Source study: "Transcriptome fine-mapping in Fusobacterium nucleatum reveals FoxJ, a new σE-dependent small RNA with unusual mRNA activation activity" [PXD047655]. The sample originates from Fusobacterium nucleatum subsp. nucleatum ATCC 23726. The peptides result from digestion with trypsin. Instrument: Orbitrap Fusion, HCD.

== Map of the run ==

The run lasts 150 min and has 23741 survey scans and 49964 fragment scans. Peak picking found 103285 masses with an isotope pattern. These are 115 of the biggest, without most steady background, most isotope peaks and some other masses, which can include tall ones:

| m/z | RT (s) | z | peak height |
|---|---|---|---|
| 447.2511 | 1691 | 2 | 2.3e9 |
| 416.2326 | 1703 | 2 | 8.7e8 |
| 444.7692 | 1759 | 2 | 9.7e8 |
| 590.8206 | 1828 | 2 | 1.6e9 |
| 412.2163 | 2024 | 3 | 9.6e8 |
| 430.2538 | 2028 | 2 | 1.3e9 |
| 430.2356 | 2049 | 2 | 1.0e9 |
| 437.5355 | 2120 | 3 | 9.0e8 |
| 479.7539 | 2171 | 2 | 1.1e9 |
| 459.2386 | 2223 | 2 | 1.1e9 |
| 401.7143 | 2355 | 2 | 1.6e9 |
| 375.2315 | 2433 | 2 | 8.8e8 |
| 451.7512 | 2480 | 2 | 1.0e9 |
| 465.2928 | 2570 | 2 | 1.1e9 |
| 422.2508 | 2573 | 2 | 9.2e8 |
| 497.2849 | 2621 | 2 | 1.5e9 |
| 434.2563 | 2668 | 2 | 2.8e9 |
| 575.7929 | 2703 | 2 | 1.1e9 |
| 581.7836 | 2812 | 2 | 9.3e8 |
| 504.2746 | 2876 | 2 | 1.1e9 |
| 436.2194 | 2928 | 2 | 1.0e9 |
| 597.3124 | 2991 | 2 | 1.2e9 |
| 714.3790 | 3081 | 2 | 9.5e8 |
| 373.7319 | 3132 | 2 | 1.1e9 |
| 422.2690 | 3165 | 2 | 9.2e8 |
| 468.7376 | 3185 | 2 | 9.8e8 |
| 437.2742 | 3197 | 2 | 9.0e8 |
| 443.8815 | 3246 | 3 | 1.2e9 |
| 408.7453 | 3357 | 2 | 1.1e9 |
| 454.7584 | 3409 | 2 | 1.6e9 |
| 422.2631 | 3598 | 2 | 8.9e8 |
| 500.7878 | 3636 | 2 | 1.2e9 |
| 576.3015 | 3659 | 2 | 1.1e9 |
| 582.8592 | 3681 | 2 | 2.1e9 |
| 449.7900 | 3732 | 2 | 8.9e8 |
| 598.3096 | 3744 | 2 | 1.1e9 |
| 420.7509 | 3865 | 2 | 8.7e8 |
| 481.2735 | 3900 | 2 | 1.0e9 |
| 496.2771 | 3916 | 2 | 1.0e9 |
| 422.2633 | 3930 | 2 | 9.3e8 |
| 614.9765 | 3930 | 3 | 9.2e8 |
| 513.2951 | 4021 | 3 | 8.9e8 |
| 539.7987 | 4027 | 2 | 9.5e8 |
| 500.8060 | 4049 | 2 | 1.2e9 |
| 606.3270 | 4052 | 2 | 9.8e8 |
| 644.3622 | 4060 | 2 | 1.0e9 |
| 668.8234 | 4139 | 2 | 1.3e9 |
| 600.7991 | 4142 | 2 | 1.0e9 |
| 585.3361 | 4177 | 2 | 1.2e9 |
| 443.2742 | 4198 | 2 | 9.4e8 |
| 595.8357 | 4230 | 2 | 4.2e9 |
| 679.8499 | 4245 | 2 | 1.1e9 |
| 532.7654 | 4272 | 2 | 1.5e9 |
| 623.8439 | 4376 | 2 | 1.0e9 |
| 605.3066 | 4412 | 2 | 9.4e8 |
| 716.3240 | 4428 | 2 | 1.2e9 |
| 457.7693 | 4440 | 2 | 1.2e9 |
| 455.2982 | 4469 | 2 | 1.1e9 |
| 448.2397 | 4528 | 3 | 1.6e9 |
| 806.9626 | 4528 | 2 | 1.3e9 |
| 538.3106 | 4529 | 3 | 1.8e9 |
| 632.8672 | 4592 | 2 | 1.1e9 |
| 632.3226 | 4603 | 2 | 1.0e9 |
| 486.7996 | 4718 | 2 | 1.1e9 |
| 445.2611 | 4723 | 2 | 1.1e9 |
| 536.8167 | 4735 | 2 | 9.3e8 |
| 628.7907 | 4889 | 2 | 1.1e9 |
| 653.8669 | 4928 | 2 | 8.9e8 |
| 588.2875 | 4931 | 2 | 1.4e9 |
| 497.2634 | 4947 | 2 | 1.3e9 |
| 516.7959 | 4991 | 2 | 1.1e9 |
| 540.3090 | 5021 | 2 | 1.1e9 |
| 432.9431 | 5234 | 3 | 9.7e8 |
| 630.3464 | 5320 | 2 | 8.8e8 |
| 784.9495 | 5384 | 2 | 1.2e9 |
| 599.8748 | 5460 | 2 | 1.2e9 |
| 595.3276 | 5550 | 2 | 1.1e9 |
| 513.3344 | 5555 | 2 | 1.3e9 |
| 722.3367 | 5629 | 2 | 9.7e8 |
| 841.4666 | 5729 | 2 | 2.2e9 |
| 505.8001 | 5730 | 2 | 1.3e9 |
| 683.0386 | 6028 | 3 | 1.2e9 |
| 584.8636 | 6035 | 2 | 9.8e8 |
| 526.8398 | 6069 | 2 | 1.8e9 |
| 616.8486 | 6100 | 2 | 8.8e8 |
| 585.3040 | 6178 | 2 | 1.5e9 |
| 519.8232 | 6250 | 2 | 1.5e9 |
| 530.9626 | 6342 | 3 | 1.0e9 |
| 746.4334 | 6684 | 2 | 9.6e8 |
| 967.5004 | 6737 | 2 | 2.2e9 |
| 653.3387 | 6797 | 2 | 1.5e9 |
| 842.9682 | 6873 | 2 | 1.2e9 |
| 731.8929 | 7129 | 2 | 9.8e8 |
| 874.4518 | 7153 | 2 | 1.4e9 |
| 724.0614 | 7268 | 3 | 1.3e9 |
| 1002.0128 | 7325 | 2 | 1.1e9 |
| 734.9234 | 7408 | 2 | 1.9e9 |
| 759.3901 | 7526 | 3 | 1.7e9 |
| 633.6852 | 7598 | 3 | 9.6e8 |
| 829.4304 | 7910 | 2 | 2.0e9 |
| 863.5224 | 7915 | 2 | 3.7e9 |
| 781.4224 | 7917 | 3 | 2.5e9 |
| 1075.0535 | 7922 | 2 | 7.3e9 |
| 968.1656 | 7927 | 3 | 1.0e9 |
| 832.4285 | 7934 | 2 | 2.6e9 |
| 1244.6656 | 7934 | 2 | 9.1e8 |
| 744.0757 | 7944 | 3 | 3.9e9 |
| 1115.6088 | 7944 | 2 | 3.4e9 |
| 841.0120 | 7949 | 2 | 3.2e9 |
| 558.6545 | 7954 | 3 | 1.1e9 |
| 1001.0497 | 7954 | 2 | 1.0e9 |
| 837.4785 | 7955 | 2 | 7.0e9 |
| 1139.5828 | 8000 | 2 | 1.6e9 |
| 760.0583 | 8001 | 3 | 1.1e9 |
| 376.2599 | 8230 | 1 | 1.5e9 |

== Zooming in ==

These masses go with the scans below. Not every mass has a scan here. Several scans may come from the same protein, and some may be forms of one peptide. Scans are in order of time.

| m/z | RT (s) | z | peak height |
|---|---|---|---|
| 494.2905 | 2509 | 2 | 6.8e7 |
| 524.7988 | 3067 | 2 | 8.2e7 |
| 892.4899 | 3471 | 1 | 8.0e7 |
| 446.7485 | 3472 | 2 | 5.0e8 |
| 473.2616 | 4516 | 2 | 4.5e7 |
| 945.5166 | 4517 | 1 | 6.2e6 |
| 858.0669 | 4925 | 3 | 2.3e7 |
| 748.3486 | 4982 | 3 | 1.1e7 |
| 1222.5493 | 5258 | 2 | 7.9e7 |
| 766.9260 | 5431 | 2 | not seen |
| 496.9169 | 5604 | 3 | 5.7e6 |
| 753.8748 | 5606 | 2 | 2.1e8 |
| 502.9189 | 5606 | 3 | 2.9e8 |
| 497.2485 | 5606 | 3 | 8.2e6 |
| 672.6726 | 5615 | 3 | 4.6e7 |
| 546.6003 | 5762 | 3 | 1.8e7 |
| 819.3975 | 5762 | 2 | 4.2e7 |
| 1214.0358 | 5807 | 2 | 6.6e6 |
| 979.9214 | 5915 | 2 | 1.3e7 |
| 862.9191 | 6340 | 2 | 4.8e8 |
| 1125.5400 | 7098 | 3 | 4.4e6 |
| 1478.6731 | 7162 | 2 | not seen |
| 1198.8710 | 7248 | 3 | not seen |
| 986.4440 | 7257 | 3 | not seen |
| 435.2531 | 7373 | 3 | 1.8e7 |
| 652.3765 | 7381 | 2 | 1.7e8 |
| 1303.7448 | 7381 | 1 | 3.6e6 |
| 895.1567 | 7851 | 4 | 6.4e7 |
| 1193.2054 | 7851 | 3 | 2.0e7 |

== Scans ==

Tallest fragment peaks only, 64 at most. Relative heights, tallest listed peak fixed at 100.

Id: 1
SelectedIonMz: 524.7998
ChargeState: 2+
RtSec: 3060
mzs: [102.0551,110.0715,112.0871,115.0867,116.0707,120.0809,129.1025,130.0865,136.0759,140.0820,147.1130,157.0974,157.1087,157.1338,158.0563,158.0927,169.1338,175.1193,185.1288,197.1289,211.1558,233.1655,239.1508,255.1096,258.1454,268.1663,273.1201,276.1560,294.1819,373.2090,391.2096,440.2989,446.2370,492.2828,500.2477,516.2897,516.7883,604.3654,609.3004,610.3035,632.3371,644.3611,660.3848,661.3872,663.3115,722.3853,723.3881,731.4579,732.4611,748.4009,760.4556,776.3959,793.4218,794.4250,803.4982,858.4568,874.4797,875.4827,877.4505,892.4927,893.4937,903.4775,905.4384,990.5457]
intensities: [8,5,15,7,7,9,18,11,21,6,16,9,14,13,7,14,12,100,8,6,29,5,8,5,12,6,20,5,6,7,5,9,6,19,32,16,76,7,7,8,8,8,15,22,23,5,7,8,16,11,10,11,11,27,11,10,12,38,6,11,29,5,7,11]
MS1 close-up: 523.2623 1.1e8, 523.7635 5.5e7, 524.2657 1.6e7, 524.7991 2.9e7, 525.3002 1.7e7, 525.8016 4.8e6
What it could be: {"RVALYGVDR": "99%"}
From: Formate acetyltransferase (pflB, D5RDZ7)
Fragment ions: imm R-NH3 112.0871 | imm Y 136.0759 | y1-H2O 157.1087 | y1-NH3 158.0927 | y1 175.1193 | b2-NH3 239.1508 | y2-NH3 273.1201 | b4 440.2989 | y4 446.2370 | prec-NH3²⁺ 516.2897 | y5 609.3004 | b6 660.3848 | y6 722.3853 | y7-NH3 776.3959 | y7 793.4218 | b8 874.4797 | y8 892.4927

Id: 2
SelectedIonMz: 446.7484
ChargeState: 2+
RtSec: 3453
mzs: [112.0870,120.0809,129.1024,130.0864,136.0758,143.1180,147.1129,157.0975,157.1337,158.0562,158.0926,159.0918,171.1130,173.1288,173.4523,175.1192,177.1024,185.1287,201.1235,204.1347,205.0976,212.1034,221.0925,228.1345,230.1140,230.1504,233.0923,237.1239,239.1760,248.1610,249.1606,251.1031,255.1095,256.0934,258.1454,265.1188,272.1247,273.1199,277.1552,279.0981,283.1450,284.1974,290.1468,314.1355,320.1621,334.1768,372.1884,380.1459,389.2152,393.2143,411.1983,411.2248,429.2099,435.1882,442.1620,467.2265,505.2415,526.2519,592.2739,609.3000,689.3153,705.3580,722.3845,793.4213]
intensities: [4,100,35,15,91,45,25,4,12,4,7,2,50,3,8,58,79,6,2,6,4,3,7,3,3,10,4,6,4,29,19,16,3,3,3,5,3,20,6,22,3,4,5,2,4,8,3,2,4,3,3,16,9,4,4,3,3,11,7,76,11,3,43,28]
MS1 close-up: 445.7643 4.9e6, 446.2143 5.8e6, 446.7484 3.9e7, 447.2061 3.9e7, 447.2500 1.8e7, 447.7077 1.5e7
Compared with scan 1, the neutral mass is about 156.10 Da lighter. Recurring here: that scan's y1, y5, y6 and y7. Moved by the same mass: scan 1's b4 to 284.1974 (b3 here).
What it could be: {"VALYGVDR": "99%"}
From: Formate acetyltransferase (pflB, D5RDZ7)
Fragment ions: imm R-NH3 112.0870 | internal-GV-CO 129.1024 | imm Y 136.0758 | a2 143.1180 | internal-GV 157.0975 | internal-AL-CO 157.1337 | y1-NH3 158.0926 | b2 171.1130 | y1 175.1192 | internal-AL 185.1287 | internal-YG 221.0925 | internal-LY-CO 249.1606 | internal-GVD 272.1247 | y2-NH3 273.1199 | internal-LY 277.1552 | b3 284.1974 | y2 290.1468 | internal-YGV 320.1621 | internal-LYG 334.1768 | y3-NH3 372.1884 | y3 389.2152 | y4-NH3 429.2099 | internal-YGVD 435.1882 | y5-NH3 592.2739 | y5 609.3000 | y6-NH3 705.3580 | y6 722.3845 | y7 793.4213

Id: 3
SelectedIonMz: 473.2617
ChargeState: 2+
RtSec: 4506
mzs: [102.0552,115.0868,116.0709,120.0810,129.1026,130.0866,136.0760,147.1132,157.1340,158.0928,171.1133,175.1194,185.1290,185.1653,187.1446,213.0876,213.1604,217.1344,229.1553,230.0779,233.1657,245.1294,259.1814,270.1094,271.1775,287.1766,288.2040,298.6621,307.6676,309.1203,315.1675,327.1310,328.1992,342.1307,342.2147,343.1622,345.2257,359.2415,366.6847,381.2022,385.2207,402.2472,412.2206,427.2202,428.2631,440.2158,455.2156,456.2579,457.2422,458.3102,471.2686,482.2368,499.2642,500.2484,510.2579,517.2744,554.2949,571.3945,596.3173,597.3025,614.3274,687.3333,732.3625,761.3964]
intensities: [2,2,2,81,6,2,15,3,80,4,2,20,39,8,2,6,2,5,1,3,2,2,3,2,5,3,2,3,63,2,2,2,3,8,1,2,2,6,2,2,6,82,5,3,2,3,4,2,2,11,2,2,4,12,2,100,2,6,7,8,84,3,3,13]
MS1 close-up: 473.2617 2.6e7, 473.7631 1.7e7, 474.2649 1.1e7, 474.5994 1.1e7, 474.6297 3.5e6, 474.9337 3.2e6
What it could be: {"AIFPN(deam)GGLR": "99%"}
From: Formate acetyltransferase (pflB, D5RDZ7)
Fragment ions: imm F 120.0810 | a2 157.1340 | y1-NH3 158.0928 | internal-GL 171.1133 | y1 175.1194 | b2 185.1290 | internal-PN(deam) 213.0876 | internal-FP-CO 217.1344 | internal-N(deam)GG 230.0779 | internal-FP 245.1294 | internal-PN(deam)G 270.1094 | y2-NH3 271.1775 | y2 288.2040 | y6²⁺ 307.6676 | internal-PN(deam)GG 327.1310 | y3-NH3 328.1992 | internal-N(deam)GGL 343.1622 | y3 345.2257 | y7²⁺ 381.2022 | y4-NH3 385.2207 | y4 402.2472 | internal-PN(deam)GGL 440.2158 | y5-NH3 500.2484 | y5 517.2744 | y6-NH3 597.3025 | y6 614.3274 | y7 761.3964

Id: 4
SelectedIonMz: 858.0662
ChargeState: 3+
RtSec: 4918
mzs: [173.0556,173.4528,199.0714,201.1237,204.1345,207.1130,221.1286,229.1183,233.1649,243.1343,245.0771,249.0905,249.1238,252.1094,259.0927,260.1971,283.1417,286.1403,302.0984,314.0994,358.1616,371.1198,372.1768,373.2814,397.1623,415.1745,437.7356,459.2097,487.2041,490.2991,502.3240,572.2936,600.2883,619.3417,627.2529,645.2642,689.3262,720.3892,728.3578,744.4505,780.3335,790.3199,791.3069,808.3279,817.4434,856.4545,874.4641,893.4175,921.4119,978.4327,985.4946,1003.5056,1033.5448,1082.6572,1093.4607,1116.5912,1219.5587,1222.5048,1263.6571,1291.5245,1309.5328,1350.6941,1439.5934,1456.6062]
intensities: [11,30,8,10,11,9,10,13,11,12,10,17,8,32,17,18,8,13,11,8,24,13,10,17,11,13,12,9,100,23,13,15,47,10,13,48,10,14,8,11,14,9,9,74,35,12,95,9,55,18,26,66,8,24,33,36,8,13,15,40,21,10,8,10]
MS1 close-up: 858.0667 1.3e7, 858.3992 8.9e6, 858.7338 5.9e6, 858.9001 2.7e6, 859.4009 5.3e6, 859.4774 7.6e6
What it could be: {"HNYTEYLGDESFLEGPTENTKK": "99%"}
From: Formate acetyltransferase (pflB, D5RDZ7)
Fragment ions: internal-GD 173.0556 | internal-LE 243.1343 | internal-DE 245.0771 | b2 252.1094 | internal-LGD 286.1403 | internal-GDE 302.0984 | b3-H2O 397.1623 | b3 415.1745 | y8²⁺ 437.7356 | y4 490.2991 | y5 619.3417 | b5-H2O 627.2529 | b5 645.2642 | y6 720.3892 | a6 780.3335 | b6-H2O 790.3199 | b6-NH3 791.3069 | b6 808.3279 | y7 817.4434 | y8-H2O 856.4545 | y8 874.4641 | a7 893.4175 | b7 921.4119 | b8 978.4327 | y9-H2O 985.4946 | y9 1003.5056 | b9 1093.4607 | y10 1116.5912 | b10 1222.5048 | y11 1263.6571 | b11-H2O 1291.5245 | b11 1309.5328 | y12 1350.6941 | b12 1456.6062

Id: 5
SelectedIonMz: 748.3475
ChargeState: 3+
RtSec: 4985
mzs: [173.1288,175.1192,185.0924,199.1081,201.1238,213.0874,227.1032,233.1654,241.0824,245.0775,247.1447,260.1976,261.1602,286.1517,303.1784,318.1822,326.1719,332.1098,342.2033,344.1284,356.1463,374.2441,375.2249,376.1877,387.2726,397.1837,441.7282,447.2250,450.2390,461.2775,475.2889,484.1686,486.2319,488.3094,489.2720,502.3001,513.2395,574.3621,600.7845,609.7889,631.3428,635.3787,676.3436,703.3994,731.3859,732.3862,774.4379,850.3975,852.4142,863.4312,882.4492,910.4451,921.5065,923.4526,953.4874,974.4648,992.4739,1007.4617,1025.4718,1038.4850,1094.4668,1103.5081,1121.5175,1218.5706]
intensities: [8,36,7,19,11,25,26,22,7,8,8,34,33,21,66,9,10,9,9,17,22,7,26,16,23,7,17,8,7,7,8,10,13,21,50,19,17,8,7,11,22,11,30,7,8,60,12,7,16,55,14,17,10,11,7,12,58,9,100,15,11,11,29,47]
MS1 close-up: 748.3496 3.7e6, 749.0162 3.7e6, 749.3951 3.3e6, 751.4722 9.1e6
What it could be: {"KREFDAYDPEEMTEDVIR": "99%"}
From: Formate acetyltransferase (pflB, D5RDZ7)
Fragment ions: y1 175.1192 | internal-DP-CO 185.0924 | internal-PE-CO 199.1081 | internal-DP 213.0874 | internal-PE 227.1032 | internal-ED 245.0775 | internal-RE 286.1517 | internal-PEE 356.1463 | y3 387.2726 | y4 502.3001 | b8²⁺ 513.2395 | y10-H2O²⁺ 600.7845 | y10²⁺ 609.7889 | y5 631.3428 | b5 676.3436 | y6 732.3862 | y7 863.4312 | a7 882.4492 | b7 910.4451 | y8-H2O 974.4648 | y8 992.4739 | b8-H2O 1007.4617 | b8 1025.4718 | y9-H2O 1103.5081 | y9 1121.5175 | y10 1218.5706
Likely also present: MPDLNASSVETAMK (2+), giving b3 344.1284 | y4 450.2390 | y8 852.4142 | y9 923.4526

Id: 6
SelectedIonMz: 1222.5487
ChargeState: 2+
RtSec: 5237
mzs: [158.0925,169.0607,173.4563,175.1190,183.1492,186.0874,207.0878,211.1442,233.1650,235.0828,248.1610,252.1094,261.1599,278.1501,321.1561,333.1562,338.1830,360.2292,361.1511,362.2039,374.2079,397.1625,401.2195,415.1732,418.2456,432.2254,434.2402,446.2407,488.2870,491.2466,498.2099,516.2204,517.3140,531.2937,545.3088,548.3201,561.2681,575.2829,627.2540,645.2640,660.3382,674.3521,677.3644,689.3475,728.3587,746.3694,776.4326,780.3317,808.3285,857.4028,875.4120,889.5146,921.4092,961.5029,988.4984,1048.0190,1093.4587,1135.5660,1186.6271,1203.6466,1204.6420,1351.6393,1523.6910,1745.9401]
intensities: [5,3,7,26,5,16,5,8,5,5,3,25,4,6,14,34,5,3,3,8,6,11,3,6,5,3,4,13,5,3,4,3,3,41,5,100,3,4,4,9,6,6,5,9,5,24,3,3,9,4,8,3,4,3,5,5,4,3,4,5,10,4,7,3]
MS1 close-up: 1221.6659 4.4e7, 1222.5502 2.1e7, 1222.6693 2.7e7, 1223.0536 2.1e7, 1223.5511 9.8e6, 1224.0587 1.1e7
Against scan 4, this peptide measures about 128.09 Da lighter. Recurring here: that scan's b2, b3, b5, b6, b7 and b9. Moved by the same mass: that scan's y4 to 362.2039 (y3 here), y5 to 491.2466 (y4 here), y7 to 689.3475 (y6 here), y8 to 746.3694 (y7 here), y9 to 875.4120 (y8 here).
What it could be: {"HNYTEYLGDESFLEGPTENTK": "99%"}
From: Formate acetyltransferase (pflB, D5RDZ7)
Fragment ions: b2-NH3 235.0828 | y2 248.1610 | b2 252.1094 | y3 362.2039 | b3-H2O 397.1625 | b3 415.1732 | y4 491.2466 | b4-H2O 498.2099 | b4 516.2204 | b5-H2O 627.2540 | b5 645.2640 | y6 689.3475 | y7-H2O 728.3587 | y7 746.3694 | a6 780.3317 | b6 808.3285 | y8-H2O 857.4028 | y8 875.4120 | b7 921.4092 | y9 988.4984 | b9 1093.4587 | y10 1135.5660 | y12 1351.6393 | y14 1523.6910

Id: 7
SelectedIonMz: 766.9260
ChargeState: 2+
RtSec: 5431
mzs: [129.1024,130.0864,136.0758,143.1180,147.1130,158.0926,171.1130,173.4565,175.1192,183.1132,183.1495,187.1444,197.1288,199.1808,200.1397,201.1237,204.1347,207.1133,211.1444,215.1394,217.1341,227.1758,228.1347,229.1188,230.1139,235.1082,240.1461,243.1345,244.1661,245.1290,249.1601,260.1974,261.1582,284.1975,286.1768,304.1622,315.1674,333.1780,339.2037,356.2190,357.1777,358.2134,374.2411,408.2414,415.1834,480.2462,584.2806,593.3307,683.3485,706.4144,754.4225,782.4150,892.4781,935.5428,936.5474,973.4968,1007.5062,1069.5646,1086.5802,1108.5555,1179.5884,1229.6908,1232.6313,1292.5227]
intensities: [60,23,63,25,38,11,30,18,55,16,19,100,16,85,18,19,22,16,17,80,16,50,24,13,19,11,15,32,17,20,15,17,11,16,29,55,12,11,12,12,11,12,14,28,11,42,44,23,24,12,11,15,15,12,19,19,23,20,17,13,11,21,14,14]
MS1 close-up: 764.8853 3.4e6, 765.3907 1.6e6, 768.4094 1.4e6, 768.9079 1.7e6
Relative to scan 2, the neutral mass is about 640.36 Da heavier. Shared peaks include scan 2's b2, b3 and y1.
What it could be: {"VALYGVDRLIEER": "99%"}
From: Formate acetyltransferase (pflB, D5RDZ7)
Fragment ions: imm Y 136.0758 | a2 143.1180 | y1-NH3 158.0926 | b2 171.1130 | y1 175.1192 | b3 284.1975 | y2 304.1622 | y6²⁺ 408.2414 | y9-NH3 1069.5646 | b11 1229.6908 | y10-NH3 1232.6313
Likely also present: LLEATDGEIIFEGK (2+), giving y1 147.1130 | y2 204.1347 | b2 227.1758 | y3 333.1780 | b3 356.2190 | y4 480.2462 | y5 593.3307 | y6 706.4144 | y8 892.4781 | y9 1007.5062 | y10 1108.5555 | y11 1179.5884

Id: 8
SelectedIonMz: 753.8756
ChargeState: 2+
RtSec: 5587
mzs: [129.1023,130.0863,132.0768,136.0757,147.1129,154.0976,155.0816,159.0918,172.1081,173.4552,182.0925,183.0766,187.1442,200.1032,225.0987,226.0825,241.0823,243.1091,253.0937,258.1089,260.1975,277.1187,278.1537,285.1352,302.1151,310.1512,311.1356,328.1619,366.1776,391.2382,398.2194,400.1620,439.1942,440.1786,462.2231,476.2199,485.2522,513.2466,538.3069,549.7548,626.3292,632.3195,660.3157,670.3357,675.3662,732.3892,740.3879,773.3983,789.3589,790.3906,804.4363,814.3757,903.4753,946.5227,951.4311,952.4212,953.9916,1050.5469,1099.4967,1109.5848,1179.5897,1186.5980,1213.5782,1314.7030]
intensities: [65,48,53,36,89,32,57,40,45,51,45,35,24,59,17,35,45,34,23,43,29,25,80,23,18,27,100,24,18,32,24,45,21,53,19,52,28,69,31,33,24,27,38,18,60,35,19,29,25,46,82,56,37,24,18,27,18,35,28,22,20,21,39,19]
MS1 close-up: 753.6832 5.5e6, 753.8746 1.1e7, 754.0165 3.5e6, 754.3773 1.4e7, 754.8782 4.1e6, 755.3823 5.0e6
What it could be: {"QAQEFIDHFIMK": "99%"}
From: Formate acetyltransferase (pflB, D5RDZ7)
Fragment ions: y1-H2O 129.1023 | y1-NH3 130.0863 | y1 147.1129 | a2 172.1081 | b2-H2O 182.0925 | b2-NH3 183.0766 | b2 200.1032 | internal-DH-CO 225.0987 | internal-DH 253.0937 | internal-QE 258.1089 | internal-EF 277.1187 | y2 278.1537 | internal-HF 285.1352 | b3-H2O 310.1512 | b3-NH3 311.1356 | b3 328.1619 | internal-IDH 366.1776 | y3 391.2382 | internal-HFI 398.2194 | internal-DHF 400.1620 | b4-H2O 439.1942 | b4-NH3 440.1786 | b8-H2O²⁺ 476.2199 | internal-FIDH 513.2466 | y4 538.3069 | b9-H2O²⁺ 549.7548 | y5 675.3662 | y6 790.3906 | b7-H2O 814.3757 | y7 903.4753 | b8-H2O 951.4311 | b8-NH3 952.4212 | y8 1050.5469 | y9 1179.5897

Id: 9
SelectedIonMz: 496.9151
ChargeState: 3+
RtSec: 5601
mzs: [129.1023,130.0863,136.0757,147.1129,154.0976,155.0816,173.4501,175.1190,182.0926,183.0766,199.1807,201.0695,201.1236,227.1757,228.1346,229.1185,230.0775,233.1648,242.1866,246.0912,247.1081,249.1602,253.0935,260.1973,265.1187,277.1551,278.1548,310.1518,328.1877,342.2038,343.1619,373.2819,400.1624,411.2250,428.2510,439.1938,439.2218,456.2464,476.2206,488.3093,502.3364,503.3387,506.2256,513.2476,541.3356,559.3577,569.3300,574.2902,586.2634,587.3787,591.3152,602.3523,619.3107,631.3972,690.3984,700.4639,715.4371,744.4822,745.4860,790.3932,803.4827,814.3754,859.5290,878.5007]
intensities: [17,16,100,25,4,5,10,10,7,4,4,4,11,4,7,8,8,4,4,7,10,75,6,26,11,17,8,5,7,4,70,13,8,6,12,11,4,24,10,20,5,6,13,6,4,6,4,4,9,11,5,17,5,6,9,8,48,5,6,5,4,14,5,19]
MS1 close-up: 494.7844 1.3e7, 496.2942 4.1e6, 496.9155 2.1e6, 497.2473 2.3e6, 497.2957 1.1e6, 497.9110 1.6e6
What it could be: {"QAQE(-h2o)FIDHFIMK": "30%", "QAQEFID(-h2o)HFIMK": "5%"}
From: Formate acetyltransferase (pflB, D5RDZ7), if the peptide is right
Fragment ions (first sequence): y1-H2O 129.1023 | y1-NH3 130.0863 | y1 147.1129 | b2-H2O 182.0926 | b2-NH3 183.0766 | y2 278.1548 | b3-H2O 310.1518 | b4 439.1938 | b8²⁺ 476.2206 | b5 586.2634 | y6 790.3932 | b7 814.3754

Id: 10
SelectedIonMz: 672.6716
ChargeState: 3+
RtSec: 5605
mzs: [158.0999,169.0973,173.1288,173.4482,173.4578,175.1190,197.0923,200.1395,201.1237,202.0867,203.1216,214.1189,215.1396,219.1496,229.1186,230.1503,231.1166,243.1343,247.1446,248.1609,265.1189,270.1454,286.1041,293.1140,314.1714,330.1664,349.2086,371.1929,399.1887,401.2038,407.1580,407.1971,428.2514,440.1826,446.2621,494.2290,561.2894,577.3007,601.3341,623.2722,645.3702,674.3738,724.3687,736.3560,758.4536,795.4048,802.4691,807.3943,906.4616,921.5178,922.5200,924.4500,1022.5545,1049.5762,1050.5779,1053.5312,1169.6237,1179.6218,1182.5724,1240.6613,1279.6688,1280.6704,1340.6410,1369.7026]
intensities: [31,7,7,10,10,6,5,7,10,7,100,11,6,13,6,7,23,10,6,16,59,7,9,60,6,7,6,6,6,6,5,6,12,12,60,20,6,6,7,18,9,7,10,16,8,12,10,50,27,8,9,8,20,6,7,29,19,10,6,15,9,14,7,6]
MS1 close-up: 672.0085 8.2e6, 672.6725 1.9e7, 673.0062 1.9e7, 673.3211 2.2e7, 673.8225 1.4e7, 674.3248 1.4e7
What it could be: {"MVESSLEAFGYKLDPTTK": "99%"}
From: Formate acetyltransferase (pflB, D5RDZ7)
Fragment ions: a2 203.1216 | y2-H2O 230.1503 | b2 231.1166 | y2 248.1609 | internal-LEA 314.1714 | internal-SLE 330.1664 | y3 349.2086 | internal-SLEA 401.2038 | y4-H2O 428.2514 | y4 446.2621 | y5 561.2894 | y6 674.3738 | y7 802.4691 | y9 1022.5545 | y10 1169.6237 | y11 1240.6613 | y12 1369.7026
Likely also present: YEFVALESMEK (2+), giving b2 293.1140 | y3 407.1971 | b3 440.1826 | y4 494.2290 | y5 623.2722 | y6 736.3560 | y7 807.3943 | y8 906.4616 | y9 1053.5312 | y10 1182.5724

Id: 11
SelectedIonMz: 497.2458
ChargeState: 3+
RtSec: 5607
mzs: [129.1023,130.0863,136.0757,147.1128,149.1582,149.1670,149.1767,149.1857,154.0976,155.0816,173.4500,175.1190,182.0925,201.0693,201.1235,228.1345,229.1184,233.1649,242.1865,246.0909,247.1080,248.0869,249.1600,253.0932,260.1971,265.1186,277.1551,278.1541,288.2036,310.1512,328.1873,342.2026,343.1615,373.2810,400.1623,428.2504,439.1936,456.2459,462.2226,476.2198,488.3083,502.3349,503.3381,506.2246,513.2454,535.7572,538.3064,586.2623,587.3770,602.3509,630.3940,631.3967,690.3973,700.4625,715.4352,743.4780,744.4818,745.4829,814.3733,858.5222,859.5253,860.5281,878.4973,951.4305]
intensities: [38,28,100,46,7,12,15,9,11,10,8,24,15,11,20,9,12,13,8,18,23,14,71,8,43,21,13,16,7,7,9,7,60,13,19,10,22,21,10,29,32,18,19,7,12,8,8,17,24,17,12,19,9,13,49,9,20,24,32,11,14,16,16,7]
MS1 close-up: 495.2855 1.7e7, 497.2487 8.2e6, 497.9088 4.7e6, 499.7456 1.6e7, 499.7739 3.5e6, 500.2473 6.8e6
Compared with scan 8, this peptide measures about 17.02 Da lighter. Shared peaks include scan 8's y1, y2 and y4.
What it could be: {"(pyro)-QAQEFIDHFIMK": "60%"}
From: Formate acetyltransferase (pflB, D5RDZ7), if the peptide is right
Fragment ions: y1-H2O 129.1023 | y1-NH3 130.0863 | y1 147.1128 | a2 155.0816 | y2 278.1541 | y4 538.3064

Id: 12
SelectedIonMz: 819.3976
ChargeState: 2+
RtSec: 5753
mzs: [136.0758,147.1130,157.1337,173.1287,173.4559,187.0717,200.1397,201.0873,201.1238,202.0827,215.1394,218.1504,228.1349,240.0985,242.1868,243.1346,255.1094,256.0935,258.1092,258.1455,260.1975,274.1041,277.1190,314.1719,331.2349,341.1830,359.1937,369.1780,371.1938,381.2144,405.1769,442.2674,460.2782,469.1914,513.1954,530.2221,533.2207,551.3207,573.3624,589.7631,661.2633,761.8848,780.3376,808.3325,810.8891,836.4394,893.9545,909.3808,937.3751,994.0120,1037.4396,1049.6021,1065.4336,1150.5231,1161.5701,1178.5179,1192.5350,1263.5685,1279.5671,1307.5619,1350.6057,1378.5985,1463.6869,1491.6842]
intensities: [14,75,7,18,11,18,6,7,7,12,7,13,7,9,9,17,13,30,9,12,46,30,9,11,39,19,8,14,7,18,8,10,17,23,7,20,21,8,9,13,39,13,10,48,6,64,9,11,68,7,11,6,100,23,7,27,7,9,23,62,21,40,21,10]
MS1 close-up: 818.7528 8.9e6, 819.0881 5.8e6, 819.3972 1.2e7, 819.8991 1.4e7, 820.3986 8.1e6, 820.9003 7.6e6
What it could be: {"DREEMFEQLEALK": "99%"}
From: Formate acetyltransferase (pflB, D5RDZ7)
Fragment ions: y1 147.1130 | internal-EA 201.0873 | internal-LE-CO 215.1394 | internal-EQ-H2O 240.0985 | y2-H2O 242.1868 | internal-LE 243.1346 | b2-NH3 255.1094 | internal-EQ 258.1092 | y2 260.1975 | internal-FE 277.1190 | internal-LEA 314.1719 | y3 331.2349 | internal-EQL 371.1938 | internal-FEQ 405.1769 | y4-H2O 442.2674 | y4 460.2782 | b7²⁺ 469.1914 | b4-NH3 513.1954 | b4 530.2221 | b8²⁺ 533.2207 | y5 573.3624 | b9²⁺ 589.7631 | b5 661.2633 | y12²⁺ 761.8848 | a6 780.3376 | b6 808.3325 | prec-NH3²⁺ 810.8891 | a7 909.3808 | b7 937.3751 | a8 1037.4396 | b8 1065.4336 | a9 1150.5231 | b9 1178.5179 | a10 1279.5671 | b10 1307.5619 | a11 1350.6057 | b11 1378.5985 | a12 1463.6869 | b12 1491.6842

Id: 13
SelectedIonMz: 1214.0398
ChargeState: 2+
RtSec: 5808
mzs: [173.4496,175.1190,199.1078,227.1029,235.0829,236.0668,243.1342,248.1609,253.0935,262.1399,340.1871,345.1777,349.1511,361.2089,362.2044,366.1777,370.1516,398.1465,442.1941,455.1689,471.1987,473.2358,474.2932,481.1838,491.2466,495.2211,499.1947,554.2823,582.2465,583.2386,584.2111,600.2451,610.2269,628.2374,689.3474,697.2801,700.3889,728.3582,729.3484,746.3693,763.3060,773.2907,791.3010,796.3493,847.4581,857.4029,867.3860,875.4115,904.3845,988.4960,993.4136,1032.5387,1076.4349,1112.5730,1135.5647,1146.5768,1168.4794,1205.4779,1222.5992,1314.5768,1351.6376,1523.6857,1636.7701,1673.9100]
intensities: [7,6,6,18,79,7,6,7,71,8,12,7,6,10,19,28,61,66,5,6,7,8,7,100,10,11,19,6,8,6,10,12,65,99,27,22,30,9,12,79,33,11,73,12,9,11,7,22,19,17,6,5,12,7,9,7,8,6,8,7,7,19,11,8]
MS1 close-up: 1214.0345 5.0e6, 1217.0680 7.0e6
Against scan 6, this peptide measures about 17.02 Da lighter. Recurring here: that scan's y4, y6, y7, y8, y9, y10, y12 and y14. Moved by the same mass: that scan's b3 to 398.1465, b4 to 499.1947, b5 to 628.2374, b6 to 791.3010, b7 to 904.3845.
What it could be: {"HN(-nh3)YTEYLGDESFLEGPTENTK": "75%"}
From: Formate acetyltransferase (pflB, D5RDZ7), if the peptide is right
Fragment ions: internal-PT 199.1078 | b2 235.0829 | internal-LE 243.1342 | y2 248.1609 | y3-NH3 345.1777 | y3 362.2044 | a3 370.1516 | b3 398.1465 | internal-PTEN 442.1941 | a4 471.1987 | y4-H2O 473.2358 | b4-H2O 481.1838 | y4 491.2466 | b4 499.1947 | a5 600.2451 | b5-H2O 610.2269 | b5 628.2374 | y6 689.3474 | y7-H2O 728.3582 | y7-NH3 729.3484 | y7 746.3693 | a6 763.3060 | b6-H2O 773.2907 | b6 791.3010 | y8-H2O 857.4029 | y8 875.4115 | b7 904.3845 | y9 988.4960 | b9 1076.4349 | y10 1135.5647 | b10 1205.4779 | y11 1222.5992 | y12 1351.6376 | y14 1523.6857 | y15 1636.7701

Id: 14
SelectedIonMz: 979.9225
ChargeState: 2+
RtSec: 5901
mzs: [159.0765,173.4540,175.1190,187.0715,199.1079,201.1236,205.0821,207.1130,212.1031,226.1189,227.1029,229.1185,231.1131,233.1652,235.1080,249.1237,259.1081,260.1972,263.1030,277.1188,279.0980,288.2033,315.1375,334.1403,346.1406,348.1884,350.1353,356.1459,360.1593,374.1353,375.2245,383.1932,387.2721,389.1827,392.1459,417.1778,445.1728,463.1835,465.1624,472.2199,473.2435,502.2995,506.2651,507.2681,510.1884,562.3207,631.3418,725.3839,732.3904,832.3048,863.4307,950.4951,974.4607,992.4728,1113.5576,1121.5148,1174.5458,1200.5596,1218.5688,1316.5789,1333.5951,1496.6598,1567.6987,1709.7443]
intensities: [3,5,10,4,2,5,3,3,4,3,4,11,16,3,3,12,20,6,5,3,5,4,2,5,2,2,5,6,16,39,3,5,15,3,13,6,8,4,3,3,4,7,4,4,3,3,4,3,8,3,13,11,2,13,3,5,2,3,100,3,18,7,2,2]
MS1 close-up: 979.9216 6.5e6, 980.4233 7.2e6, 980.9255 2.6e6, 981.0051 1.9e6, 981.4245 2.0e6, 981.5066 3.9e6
Against scan 5, the neutral mass is about 284.19 Da lighter. The peaks in common include scan 5's y3, y4, y5, y6, y7, y8, y9 and y10. Shifted by that mass: that scan's b5 to 392.1459 (b3 here).
What it could be: {"EFDAYDPEEMTEDVIR": "99%"}
From: Formate acetyltransferase (pflB, D5RDZ7)
Fragment ions: internal-DA-CO 159.0765 | y1 175.1190 | internal-DA 187.0715 | internal-PE-CO 199.1079 | internal-AY-CO 207.1130 | internal-PE 227.1029 | internal-AY 235.1080 | a2 249.1237 | b2-H2O 259.1081 | internal-FD 263.1030 | b2 277.1188 | internal-YD 279.0980 | y2 288.2033 | internal-FDA 334.1403 | internal-DAY 350.1353 | internal-PEE 356.1459 | b3-H2O 374.1353 | y3 387.2721 | b3 392.1459 | b4-H2O 445.1728 | b4 463.1835 | internal-DAYD 465.1624 | y4 502.2995 | y5 631.3418 | y6 732.3904 | y7 863.4307 | y8-H2O 974.4607 | y8 992.4728 | y9 1121.5148 | y10-H2O 1200.5596 | y10 1218.5688 | y11-NH3 1316.5789 | y11 1333.5951 | y12 1496.6598 | y13 1567.6987

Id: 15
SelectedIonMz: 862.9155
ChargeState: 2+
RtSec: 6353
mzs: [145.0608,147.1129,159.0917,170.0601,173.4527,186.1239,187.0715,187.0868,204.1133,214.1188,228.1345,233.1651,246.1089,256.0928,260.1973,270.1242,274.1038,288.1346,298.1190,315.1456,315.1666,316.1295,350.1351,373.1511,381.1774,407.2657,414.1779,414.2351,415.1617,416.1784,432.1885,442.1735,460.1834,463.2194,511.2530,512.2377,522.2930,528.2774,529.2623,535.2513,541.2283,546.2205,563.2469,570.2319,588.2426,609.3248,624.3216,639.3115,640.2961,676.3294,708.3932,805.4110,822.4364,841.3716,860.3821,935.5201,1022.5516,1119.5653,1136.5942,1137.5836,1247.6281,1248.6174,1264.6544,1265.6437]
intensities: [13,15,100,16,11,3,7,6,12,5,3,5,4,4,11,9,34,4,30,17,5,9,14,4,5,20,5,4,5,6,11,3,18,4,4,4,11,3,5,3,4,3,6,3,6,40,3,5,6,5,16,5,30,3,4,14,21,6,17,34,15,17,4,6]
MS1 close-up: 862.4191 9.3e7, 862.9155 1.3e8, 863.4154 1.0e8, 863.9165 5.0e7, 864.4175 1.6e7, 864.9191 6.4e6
What it could be: {"SGEWQNSINVSDFIK picked at isotope +1": "65%", "SGEWQN(deam)SINVSDFIK": "25%"}
From: Formate acetyltransferase (pflB, D5RDZ7)
Fragment ions (first sequence): b2 145.0608 | y1 147.1129 | imm W 159.0917 | internal-NV-CO 186.1239 | internal-GE 187.0715 | internal-NV 214.1188 | internal-IN 228.1345 | a3 246.1089 | b3-H2O 256.0928 | y2 260.1973 | b3 274.1038 | internal-EW-CO 288.1346 | internal-EW-H2O 298.1190 | internal-WQ 315.1456 | internal-NSI 315.1666 | internal-EW 316.1295 | internal-SDF 350.1351 | internal-GEW 373.1511 | y3 407.2657 | internal-SINV 414.2351 | internal-NVSD 416.1784 | a4 432.1885 | b4-H2O 442.1735 | b4 460.1834 | internal-SDFI 463.2194 | y4 522.2930 | b5-H2O 570.2319 | b5 588.2426 | y5 609.3248 | y11-NH3²⁺ 624.3216 | y6 708.3932 | y7-NH3 805.4110 | y7 822.4364 | y8 935.5201 | y9 1022.5516 | y10-NH3 1119.5653 | y10 1136.5942 | y11-NH3 1247.6281 | y11 1264.6544

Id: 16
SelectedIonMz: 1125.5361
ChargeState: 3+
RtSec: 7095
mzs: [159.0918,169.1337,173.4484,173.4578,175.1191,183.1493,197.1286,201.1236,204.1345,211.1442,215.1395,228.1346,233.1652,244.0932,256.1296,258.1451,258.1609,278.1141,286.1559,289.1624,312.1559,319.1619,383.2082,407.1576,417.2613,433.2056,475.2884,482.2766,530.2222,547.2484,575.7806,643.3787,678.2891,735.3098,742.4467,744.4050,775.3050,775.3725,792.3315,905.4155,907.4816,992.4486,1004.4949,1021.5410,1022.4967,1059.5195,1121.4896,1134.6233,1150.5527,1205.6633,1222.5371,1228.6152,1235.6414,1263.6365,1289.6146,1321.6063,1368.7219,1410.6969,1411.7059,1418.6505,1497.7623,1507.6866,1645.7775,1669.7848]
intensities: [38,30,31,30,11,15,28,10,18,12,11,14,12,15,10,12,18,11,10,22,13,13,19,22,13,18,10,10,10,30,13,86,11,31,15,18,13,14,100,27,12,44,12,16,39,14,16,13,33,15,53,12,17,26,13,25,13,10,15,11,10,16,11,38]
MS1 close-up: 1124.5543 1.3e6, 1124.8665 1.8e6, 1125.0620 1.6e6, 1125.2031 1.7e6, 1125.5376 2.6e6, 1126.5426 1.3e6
What it could be: {"FLRTPEYDQLFSGDPVWVTESIGGMNNDGK picked at isotope +2": "99%"}
From: Formate acetyltransferase (pflB, D5RDZ7)
Fragment ions: imm W 159.0918 | internal-PV-CO 169.1337 | internal-PV 197.1286 | internal-VT 201.1236 | y2 204.1345 | internal-IGG 228.1346 | a2 233.1652 | internal-DQ 244.0932 | internal-SIG 258.1451 | internal-VW-CO 258.1609 | internal-VW 286.1559 | internal-DPV 312.1559 | y3 319.1619 | internal-PVW 383.2082 | internal-YDQ 407.1576 | b3 417.2613 | y4 433.2056 | internal-PVWV 482.2766 | y5-NH3 530.2222 | y5 547.2484 | b9²⁺ 575.7806 | y6 678.2891 | y7 735.3098 | b6 744.4050 | y8-NH3 775.3050 | y8 792.3315 | y9 905.4155 | y10 992.4486 | b8 1022.4967 | y11 1121.4896 | b9 1150.5527 | y12 1222.5371 | a10 1235.6414 | b10 1263.6365 | y13 1321.6063 | b11 1410.6969 | b11 isotope 1411.7059 | y14 1507.6866 | b14 1669.7848

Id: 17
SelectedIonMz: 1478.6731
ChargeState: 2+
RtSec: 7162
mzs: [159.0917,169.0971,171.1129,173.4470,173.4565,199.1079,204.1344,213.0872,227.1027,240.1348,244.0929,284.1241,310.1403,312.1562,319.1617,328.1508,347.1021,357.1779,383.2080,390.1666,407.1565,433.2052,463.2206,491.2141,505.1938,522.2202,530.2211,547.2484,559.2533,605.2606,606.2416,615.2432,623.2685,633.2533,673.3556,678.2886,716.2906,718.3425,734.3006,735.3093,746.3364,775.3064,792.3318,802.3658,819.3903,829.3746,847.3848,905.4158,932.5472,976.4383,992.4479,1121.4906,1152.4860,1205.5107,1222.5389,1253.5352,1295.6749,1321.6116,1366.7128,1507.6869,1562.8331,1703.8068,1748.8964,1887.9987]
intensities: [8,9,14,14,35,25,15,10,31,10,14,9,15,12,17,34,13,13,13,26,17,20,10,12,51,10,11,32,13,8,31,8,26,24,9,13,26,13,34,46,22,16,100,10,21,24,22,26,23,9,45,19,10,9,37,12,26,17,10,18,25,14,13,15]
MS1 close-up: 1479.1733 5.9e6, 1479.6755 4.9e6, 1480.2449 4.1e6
What it could be: {"TPEYDQLFSGDPVWVTESIGGMNNDGK": "99%"}
From: Formate acetyltransferase (pflB, D5RDZ7)
Fragment ions: imm W 159.0917 | a2 171.1129 | b2 199.1079 | y2 204.1344 | internal-DP 213.0872 | internal-PE 227.1027 | internal-DQ 244.0929 | b3-H2O 310.1403 | internal-DPV 312.1562 | y3 319.1617 | b3 328.1508 | internal-DQL 357.1779 | internal-PVW 383.2080 | internal-PEY 390.1666 | internal-YDQ 407.1565 | y4 433.2052 | a4 463.2206 | b4 491.2141 | internal-PEYD 505.1938 | y5-NH3 530.2211 | y5 547.2484 | b5 606.2416 | internal-PEYDQ 633.2533 | y6 678.2886 | b6-H2O 716.2906 | b6 734.3006 | y7 735.3093 | internal-PEYDQL 746.3364 | y8-NH3 775.3064 | y8 792.3318 | a7 819.3903 | b7-H2O 829.3746 | b7 847.3848 | y9 905.4158 | b8-H2O 976.4383 | y10 992.4479 | y11 1121.4906 | y12-NH3 1205.5107 | y12 1222.5389 | b11 1253.5352 | y13 1321.6116 | y14 1507.6869 | y16 1703.8068
Likely also present: GFDPAAPDVEAPDLPVAPTFNIQLGSYR (2+), giving b6 559.2533 | y11 1295.6749 | y12 1366.7128 | y14 1562.8331 | y17 1887.9987

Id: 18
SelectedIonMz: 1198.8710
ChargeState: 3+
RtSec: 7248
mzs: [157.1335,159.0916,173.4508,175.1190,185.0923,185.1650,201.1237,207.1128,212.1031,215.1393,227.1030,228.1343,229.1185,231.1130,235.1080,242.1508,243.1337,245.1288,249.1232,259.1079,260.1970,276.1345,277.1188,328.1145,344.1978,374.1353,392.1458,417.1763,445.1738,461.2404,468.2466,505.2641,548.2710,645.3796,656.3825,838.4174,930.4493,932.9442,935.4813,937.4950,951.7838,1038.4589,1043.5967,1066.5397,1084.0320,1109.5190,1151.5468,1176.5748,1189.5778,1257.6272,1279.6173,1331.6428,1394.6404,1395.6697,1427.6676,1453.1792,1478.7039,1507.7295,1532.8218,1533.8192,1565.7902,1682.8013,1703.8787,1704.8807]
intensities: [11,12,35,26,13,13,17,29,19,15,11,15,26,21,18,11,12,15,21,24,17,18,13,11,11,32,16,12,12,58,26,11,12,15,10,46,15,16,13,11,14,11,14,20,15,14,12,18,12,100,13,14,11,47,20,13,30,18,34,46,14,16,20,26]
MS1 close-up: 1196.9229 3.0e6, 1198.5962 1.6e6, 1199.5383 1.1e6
What it could be: {"EFDAYDPEEM(ox)TEDVIRDREEMFEQ(deam)LEALK": "30%", "EFDAYDPEEM(ox)TEDVIRDREEMFEQLEALK picked at isotope +1": "10%"}
From: Formate acetyltransferase (pflB, D5RDZ7), if the peptide is right
Fragment ions (first sequence): a2 249.1232 | b2-H2O 259.1079 | y2 260.1970 | b2 277.1188 | b3-H2O 374.1353 | b3 392.1458 | b4-H2O 445.1738 | y19²⁺ 1176.5748 | y23-CH4SO²⁺ 1395.6697 | y23²⁺ 1427.6676

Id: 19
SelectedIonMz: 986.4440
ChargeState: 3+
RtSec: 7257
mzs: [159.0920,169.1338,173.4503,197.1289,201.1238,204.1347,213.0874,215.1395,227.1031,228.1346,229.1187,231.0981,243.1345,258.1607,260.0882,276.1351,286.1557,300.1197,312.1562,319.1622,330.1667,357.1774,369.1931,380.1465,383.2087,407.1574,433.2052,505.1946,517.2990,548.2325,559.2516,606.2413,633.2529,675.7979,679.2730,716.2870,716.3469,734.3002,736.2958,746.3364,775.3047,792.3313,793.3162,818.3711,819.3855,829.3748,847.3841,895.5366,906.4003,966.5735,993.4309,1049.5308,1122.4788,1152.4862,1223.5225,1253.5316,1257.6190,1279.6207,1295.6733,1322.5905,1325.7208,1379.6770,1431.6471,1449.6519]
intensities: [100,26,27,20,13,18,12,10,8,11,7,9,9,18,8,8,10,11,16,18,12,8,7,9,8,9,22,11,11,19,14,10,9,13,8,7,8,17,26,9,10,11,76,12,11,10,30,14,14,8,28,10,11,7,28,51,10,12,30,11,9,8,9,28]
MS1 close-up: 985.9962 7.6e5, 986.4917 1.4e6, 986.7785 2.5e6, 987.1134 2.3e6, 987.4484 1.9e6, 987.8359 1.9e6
Against scan 17, the neutral mass is about 0.98 Da heavier. Shared peaks include scan 17's b5, b6, b7, b11, y2, y3 and y4. Shifted by that mass: scan 17's y5 to 548.2325, y6 to 679.2730, y7 to 736.2958, y8 to 793.3162, y9 to 906.4003.
What it could be: {"TPEYDQLFSGDPVWVTESIGGMN(deam)NDGK": "90%", "TPEYDQLFSGDPVWVTESIGGMNN(deam)DGK": "5%"}
From: Formate acetyltransferase (pflB, D5RDZ7)
Fragment ions (first sequence): imm W 159.0920 | internal-PV-CO 169.1338 | internal-PV 197.1289 | internal-VT 201.1238 | y2 204.1347 | internal-DP 213.0874 | internal-PE 227.1031 | internal-IGG 228.1346 | internal-TE 231.0981 | internal-VW-CO 258.1607 | internal-SGD 260.0882 | internal-VW 286.1557 | internal-DPV 312.1562 | y3 319.1622 | internal-VTE 330.1667 | internal-DQL 357.1774 | internal-PVW 383.2087 | internal-YDQ 407.1574 | y4 433.2052 | internal-PEYD 505.1946 | y5 548.2325 | b5 606.2413 | internal-PEYDQ 633.2529 | y6 679.2730 | b6-H2O 716.2870 | b6 734.3002 | y7 736.2958 | internal-PEYDQL 746.3364 | y8-H2O 775.3047 | y8 793.3162 | a7 819.3855 | b7-H2O 829.3748 | b7 847.3841 | y9 906.4003 | y10 993.4309 | y11 1122.4788 | y12 1223.5225 | b11 1253.5316 | y13 1322.5905 | b13-H2O 1431.6471 | b13 1449.6519

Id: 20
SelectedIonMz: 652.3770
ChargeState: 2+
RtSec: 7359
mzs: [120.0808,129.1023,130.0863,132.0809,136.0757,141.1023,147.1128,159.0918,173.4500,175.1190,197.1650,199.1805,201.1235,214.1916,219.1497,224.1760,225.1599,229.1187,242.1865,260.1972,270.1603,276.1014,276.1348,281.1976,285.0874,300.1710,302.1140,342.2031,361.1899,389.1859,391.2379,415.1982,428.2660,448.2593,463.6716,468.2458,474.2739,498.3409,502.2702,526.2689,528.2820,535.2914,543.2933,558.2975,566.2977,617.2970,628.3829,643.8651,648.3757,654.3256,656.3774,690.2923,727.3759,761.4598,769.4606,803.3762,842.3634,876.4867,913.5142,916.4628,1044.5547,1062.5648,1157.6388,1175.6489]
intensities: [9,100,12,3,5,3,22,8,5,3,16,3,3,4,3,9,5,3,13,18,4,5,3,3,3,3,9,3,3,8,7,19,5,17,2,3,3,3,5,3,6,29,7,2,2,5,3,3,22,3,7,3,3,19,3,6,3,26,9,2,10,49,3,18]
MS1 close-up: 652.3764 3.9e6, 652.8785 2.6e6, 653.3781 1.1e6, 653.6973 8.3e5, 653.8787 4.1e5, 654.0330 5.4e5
What it could be: {"KLWDILSGMLK": "99%"}
From: Formate acetyltransferase (pflB, D5RDZ7)
Fragment ions: y1-H2O 129.1023 | y1-NH3 130.0863 | y1 147.1128 | imm W 159.0918 | internal-LS 201.1235 | a2 214.1916 | b2-H2O 224.1760 | b2-NH3 225.1599 | internal-DI 229.1187 | b2 242.1865 | y2 260.1972 | internal-SGM 276.1014 | internal-LW 300.1710 | internal-WD 302.1140 | internal-DIL 342.2031 | internal-LSGM 389.1859 | y3 391.2379 | internal-LWD 415.1982 | b3 428.2660 | y4 448.2593 | b4-NH3 526.2689 | internal-LWDI 528.2820 | y5 535.2914 | b4 543.2933 | a5 628.3829 | prec-NH3²⁺ 643.8651 | y6 648.3757 | b5 656.3774 | y7 761.4598 | b6 769.4606 | y8 876.4867 | b8 913.5142 | b9 1044.5547 | y9 1062.5648 | b10 1157.6388 | y10 1175.6489

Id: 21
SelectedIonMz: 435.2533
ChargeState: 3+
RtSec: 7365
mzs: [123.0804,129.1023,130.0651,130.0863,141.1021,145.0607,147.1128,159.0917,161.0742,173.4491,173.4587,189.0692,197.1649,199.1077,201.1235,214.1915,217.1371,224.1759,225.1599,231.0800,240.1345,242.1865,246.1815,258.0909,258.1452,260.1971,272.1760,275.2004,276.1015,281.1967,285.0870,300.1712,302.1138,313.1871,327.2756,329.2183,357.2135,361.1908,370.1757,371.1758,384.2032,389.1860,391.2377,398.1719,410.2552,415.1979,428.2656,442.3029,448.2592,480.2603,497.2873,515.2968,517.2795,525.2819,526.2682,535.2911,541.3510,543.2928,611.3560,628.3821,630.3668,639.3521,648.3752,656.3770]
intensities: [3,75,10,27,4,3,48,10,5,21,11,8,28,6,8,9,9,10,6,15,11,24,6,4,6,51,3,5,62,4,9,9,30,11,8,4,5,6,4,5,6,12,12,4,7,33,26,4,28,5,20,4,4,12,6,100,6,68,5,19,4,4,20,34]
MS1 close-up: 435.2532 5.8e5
The same neutral mass as scan 20, in a different charge state and at about the same time. Shared peaks include scan 20's b4, b5, y1, y2, y3, y4, y5 and y6.
What it could be: {"KLWDILSGMLK": "99%"}
From: Formate acetyltransferase (pflB, D5RDZ7)
Fragment ions: y1-H2O 129.1023 | y1-NH3 130.0863 | internal-SG 145.0607 | y1 147.1128 | imm W 159.0917 | internal-GM-CO 161.0742 | internal-GM 189.0692 | internal-LS 201.1235 | a2 214.1915 | b2-H2O 224.1759 | b2-NH3 225.1599 | internal-LSG-H2O 240.1345 | b2 242.1865 | internal-SGM-H2O 258.0909 | internal-LSG 258.1452 | y2 260.1971 | internal-LW-CO 272.1760 | internal-SGM 276.1015 | internal-LW 300.1712 | internal-WD 302.1138 | internal-LSGM 389.1860 | y3 391.2377 | b3-H2O 410.2552 | internal-LWD 415.1979 | b3 428.2656 | y4 448.2592 | a4 515.2968 | y5-H2O 517.2795 | b4-H2O 525.2819 | b4-NH3 526.2682 | y5 535.2911 | b4 543.2928 | a5 628.3821 | y6-H2O 630.3668 | b5-NH3 639.3521 | y6 648.3752 | b5 656.3770

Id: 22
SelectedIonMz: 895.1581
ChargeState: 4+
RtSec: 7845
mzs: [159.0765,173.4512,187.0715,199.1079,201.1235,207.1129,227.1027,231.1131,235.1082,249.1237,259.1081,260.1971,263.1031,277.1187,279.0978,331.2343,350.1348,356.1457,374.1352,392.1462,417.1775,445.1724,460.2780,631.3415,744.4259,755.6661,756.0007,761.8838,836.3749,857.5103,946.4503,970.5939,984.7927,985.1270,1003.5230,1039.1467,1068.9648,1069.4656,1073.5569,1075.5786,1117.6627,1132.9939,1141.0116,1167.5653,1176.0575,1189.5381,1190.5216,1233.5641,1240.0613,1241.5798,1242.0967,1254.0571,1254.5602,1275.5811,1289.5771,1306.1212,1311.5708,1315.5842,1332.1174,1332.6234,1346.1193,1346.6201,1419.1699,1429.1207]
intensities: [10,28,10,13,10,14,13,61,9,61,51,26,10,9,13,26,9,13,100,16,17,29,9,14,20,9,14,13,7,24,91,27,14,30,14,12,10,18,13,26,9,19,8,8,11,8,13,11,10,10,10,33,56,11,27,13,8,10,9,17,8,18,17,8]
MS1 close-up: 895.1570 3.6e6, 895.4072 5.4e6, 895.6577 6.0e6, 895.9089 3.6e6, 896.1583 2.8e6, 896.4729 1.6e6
Against scan 12, this peptide measures about 1939.82 Da heavier. Recurring here: scan 12's y2, y3, y4 and y12²⁺.
What it could be: {"EFDAYDPEEMTEDVIRDREEMFEQLEALK": "90%"}
From: Formate acetyltransferase (pflB, D5RDZ7)
Fragment ions: internal-DA-CO 159.0765 | internal-DA 187.0715 | internal-PE-CO 199.1079 | internal-AY-CO 207.1129 | internal-PE 227.1027 | internal-AY 235.1082 | a2 249.1237 | b2-H2O 259.1081 | y2 260.1971 | internal-FD 263.1031 | b2 277.1187 | internal-YD 279.0978 | y3 331.2343 | internal-DAY 350.1348 | internal-PEE 356.1457 | b3-H2O 374.1352 | b3 392.1462 | b4-H2O 445.1724 | y4 460.2780 | y12²⁺ 761.8838 | y23³⁺ 946.4503 | y24³⁺ 984.7927 | y24³⁺ isotope 985.1270 | y16²⁺ 1003.5230 | y25³⁺ 1039.1467 | y19-NH3²⁺ 1167.5653 | y21²⁺ 1306.1212 | y23²⁺ 1419.1699

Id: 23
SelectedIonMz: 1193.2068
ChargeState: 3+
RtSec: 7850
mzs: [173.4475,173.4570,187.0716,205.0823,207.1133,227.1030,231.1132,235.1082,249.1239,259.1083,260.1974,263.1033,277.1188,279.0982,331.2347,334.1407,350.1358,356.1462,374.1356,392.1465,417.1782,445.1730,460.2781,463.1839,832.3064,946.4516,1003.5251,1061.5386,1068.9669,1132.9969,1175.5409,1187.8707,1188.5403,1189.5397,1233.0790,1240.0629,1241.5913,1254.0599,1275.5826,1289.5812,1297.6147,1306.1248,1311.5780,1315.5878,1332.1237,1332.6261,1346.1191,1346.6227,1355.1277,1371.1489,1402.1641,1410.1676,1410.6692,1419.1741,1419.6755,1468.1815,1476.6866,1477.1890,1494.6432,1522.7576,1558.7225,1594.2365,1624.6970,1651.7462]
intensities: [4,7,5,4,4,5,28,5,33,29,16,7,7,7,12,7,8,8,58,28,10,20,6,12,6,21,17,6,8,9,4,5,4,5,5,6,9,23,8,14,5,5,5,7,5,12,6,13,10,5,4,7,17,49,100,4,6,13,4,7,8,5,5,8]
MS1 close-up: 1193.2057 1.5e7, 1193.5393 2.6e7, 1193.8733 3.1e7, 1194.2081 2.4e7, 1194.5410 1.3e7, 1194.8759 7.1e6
Same neutral mass as scan 22, in a different charge state and at about the same time. The peaks in common include scan 22's b2, b3, y2, y3, y4, y16²⁺, y21²⁺ and y23²⁺.
What it could be: {"EFDAYDPEEMTEDVIRDREEMFEQLEALK": "90%"}
From: Formate acetyltransferase (pflB, D5RDZ7)
Fragment ions: internal-DA 187.0716 | internal-AY-CO 207.1133 | internal-PE 227.1030 | internal-AY 235.1082 | a2 249.1239 | b2-H2O 259.1083 | y2 260.1974 | internal-FD 263.1033 | b2 277.1188 | internal-YD 279.0982 | y3 331.2347 | internal-FDA 334.1407 | internal-DAY 350.1358 | internal-PEE 356.1462 | b3-H2O 374.1356 | b3 392.1465 | b4-H2O 445.1730 | y4 460.2781 | b4 463.1839 | y16²⁺ 1003.5251 | y21-NH3²⁺ 1297.6147 | y21²⁺ 1306.1248 | y23-H2O²⁺ 1410.1676 | y23-NH3²⁺ 1410.6692 | y23²⁺ 1419.1741 | y23²⁺ isotope 1419.6755 | y24-NH3²⁺ 1468.1815 | y24²⁺ 1476.6866 | y24²⁺ isotope 1477.1890 | y12 1522.7576

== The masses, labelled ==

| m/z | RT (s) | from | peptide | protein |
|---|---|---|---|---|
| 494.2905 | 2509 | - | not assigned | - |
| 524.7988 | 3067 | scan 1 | RVALYGVDR | pflB |
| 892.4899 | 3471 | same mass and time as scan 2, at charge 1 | VALYGVDR | pflB |
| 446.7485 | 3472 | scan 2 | VALYGVDR | pflB |
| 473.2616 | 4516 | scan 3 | AIFPN(deam)GGLR | pflB |
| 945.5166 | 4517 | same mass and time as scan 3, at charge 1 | AIFPN(deam)GGLR | pflB |
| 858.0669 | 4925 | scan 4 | HNYTEYLGDESFLEGPTENTKK | pflB |
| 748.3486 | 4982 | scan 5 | KREFDAYDPEEMTEDVIR | pflB |
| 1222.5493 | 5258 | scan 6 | HNYTEYLGDESFLEGPTENTK | pflB |
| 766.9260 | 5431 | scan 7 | VALYGVDRLIEER | pflB |
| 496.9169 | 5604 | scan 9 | QAQE(-h2o)FIDHFIMK (only a guess) | pflB, if the peptide is right |
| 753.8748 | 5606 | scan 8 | QAQEFIDHFIMK | pflB |
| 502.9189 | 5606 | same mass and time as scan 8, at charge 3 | QAQEFIDHFIMK | pflB |
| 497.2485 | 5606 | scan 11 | (pyro)-QAQEFIDHFIMK (uncertain) | pflB, if the peptide is right |
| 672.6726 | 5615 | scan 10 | MVESSLEAFGYKLDPTTK | pflB |
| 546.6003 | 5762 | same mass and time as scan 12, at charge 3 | DREEMFEQLEALK | pflB |
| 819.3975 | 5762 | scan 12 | DREEMFEQLEALK | pflB |
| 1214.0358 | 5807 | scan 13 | HN(-nh3)YTEYLGDESFLEGPTENTK (uncertain) | pflB, if the peptide is right |
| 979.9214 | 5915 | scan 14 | EFDAYDPEEMTEDVIR | pflB |
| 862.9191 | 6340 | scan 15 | SGEWQNSINVSDFIK picked at isotope +1 (uncertain) | pflB |
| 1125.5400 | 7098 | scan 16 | FLRTPEYDQLFSGDPVWVTESIGGMNNDGK picked at isotope +2 | pflB |
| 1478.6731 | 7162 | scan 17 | TPEYDQLFSGDPVWVTESIGGMNNDGK | pflB |
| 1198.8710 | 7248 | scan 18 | EFDAYDPEEM(ox)TEDVIRDREEMFEQ(deam)LEALK (only a guess) | pflB, if the peptide is right |
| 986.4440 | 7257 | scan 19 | TPEYDQLFSGDPVWVTESIGGMN(deam)NDGK (site uncertain) | pflB |
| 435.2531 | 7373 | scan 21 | KLWDILSGMLK | pflB |
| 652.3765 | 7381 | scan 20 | KLWDILSGMLK | pflB |
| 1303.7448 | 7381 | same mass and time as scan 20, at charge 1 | KLWDILSGMLK | pflB |
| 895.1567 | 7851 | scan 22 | EFDAYDPEEMTEDVIRDREEMFEQLEALK | pflB |
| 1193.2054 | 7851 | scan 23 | EFDAYDPEEMTEDVIRDREEMFEQLEALK | pflB |

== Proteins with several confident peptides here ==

- Scans 1, 2, 3, 4, 5, 6, 7, 8, 10, 12, 14, 15, 16, 17, 19, 20, 21, 22 and 23: 16 peptides of Formate acetyltransferase (pflB, D5RDZ7). These scans cover residues 9-55, 100-126, 175-219, 288-299 and 305-334 of its 743 residues. Scans 9, 11, 13 and 18 may belong here too.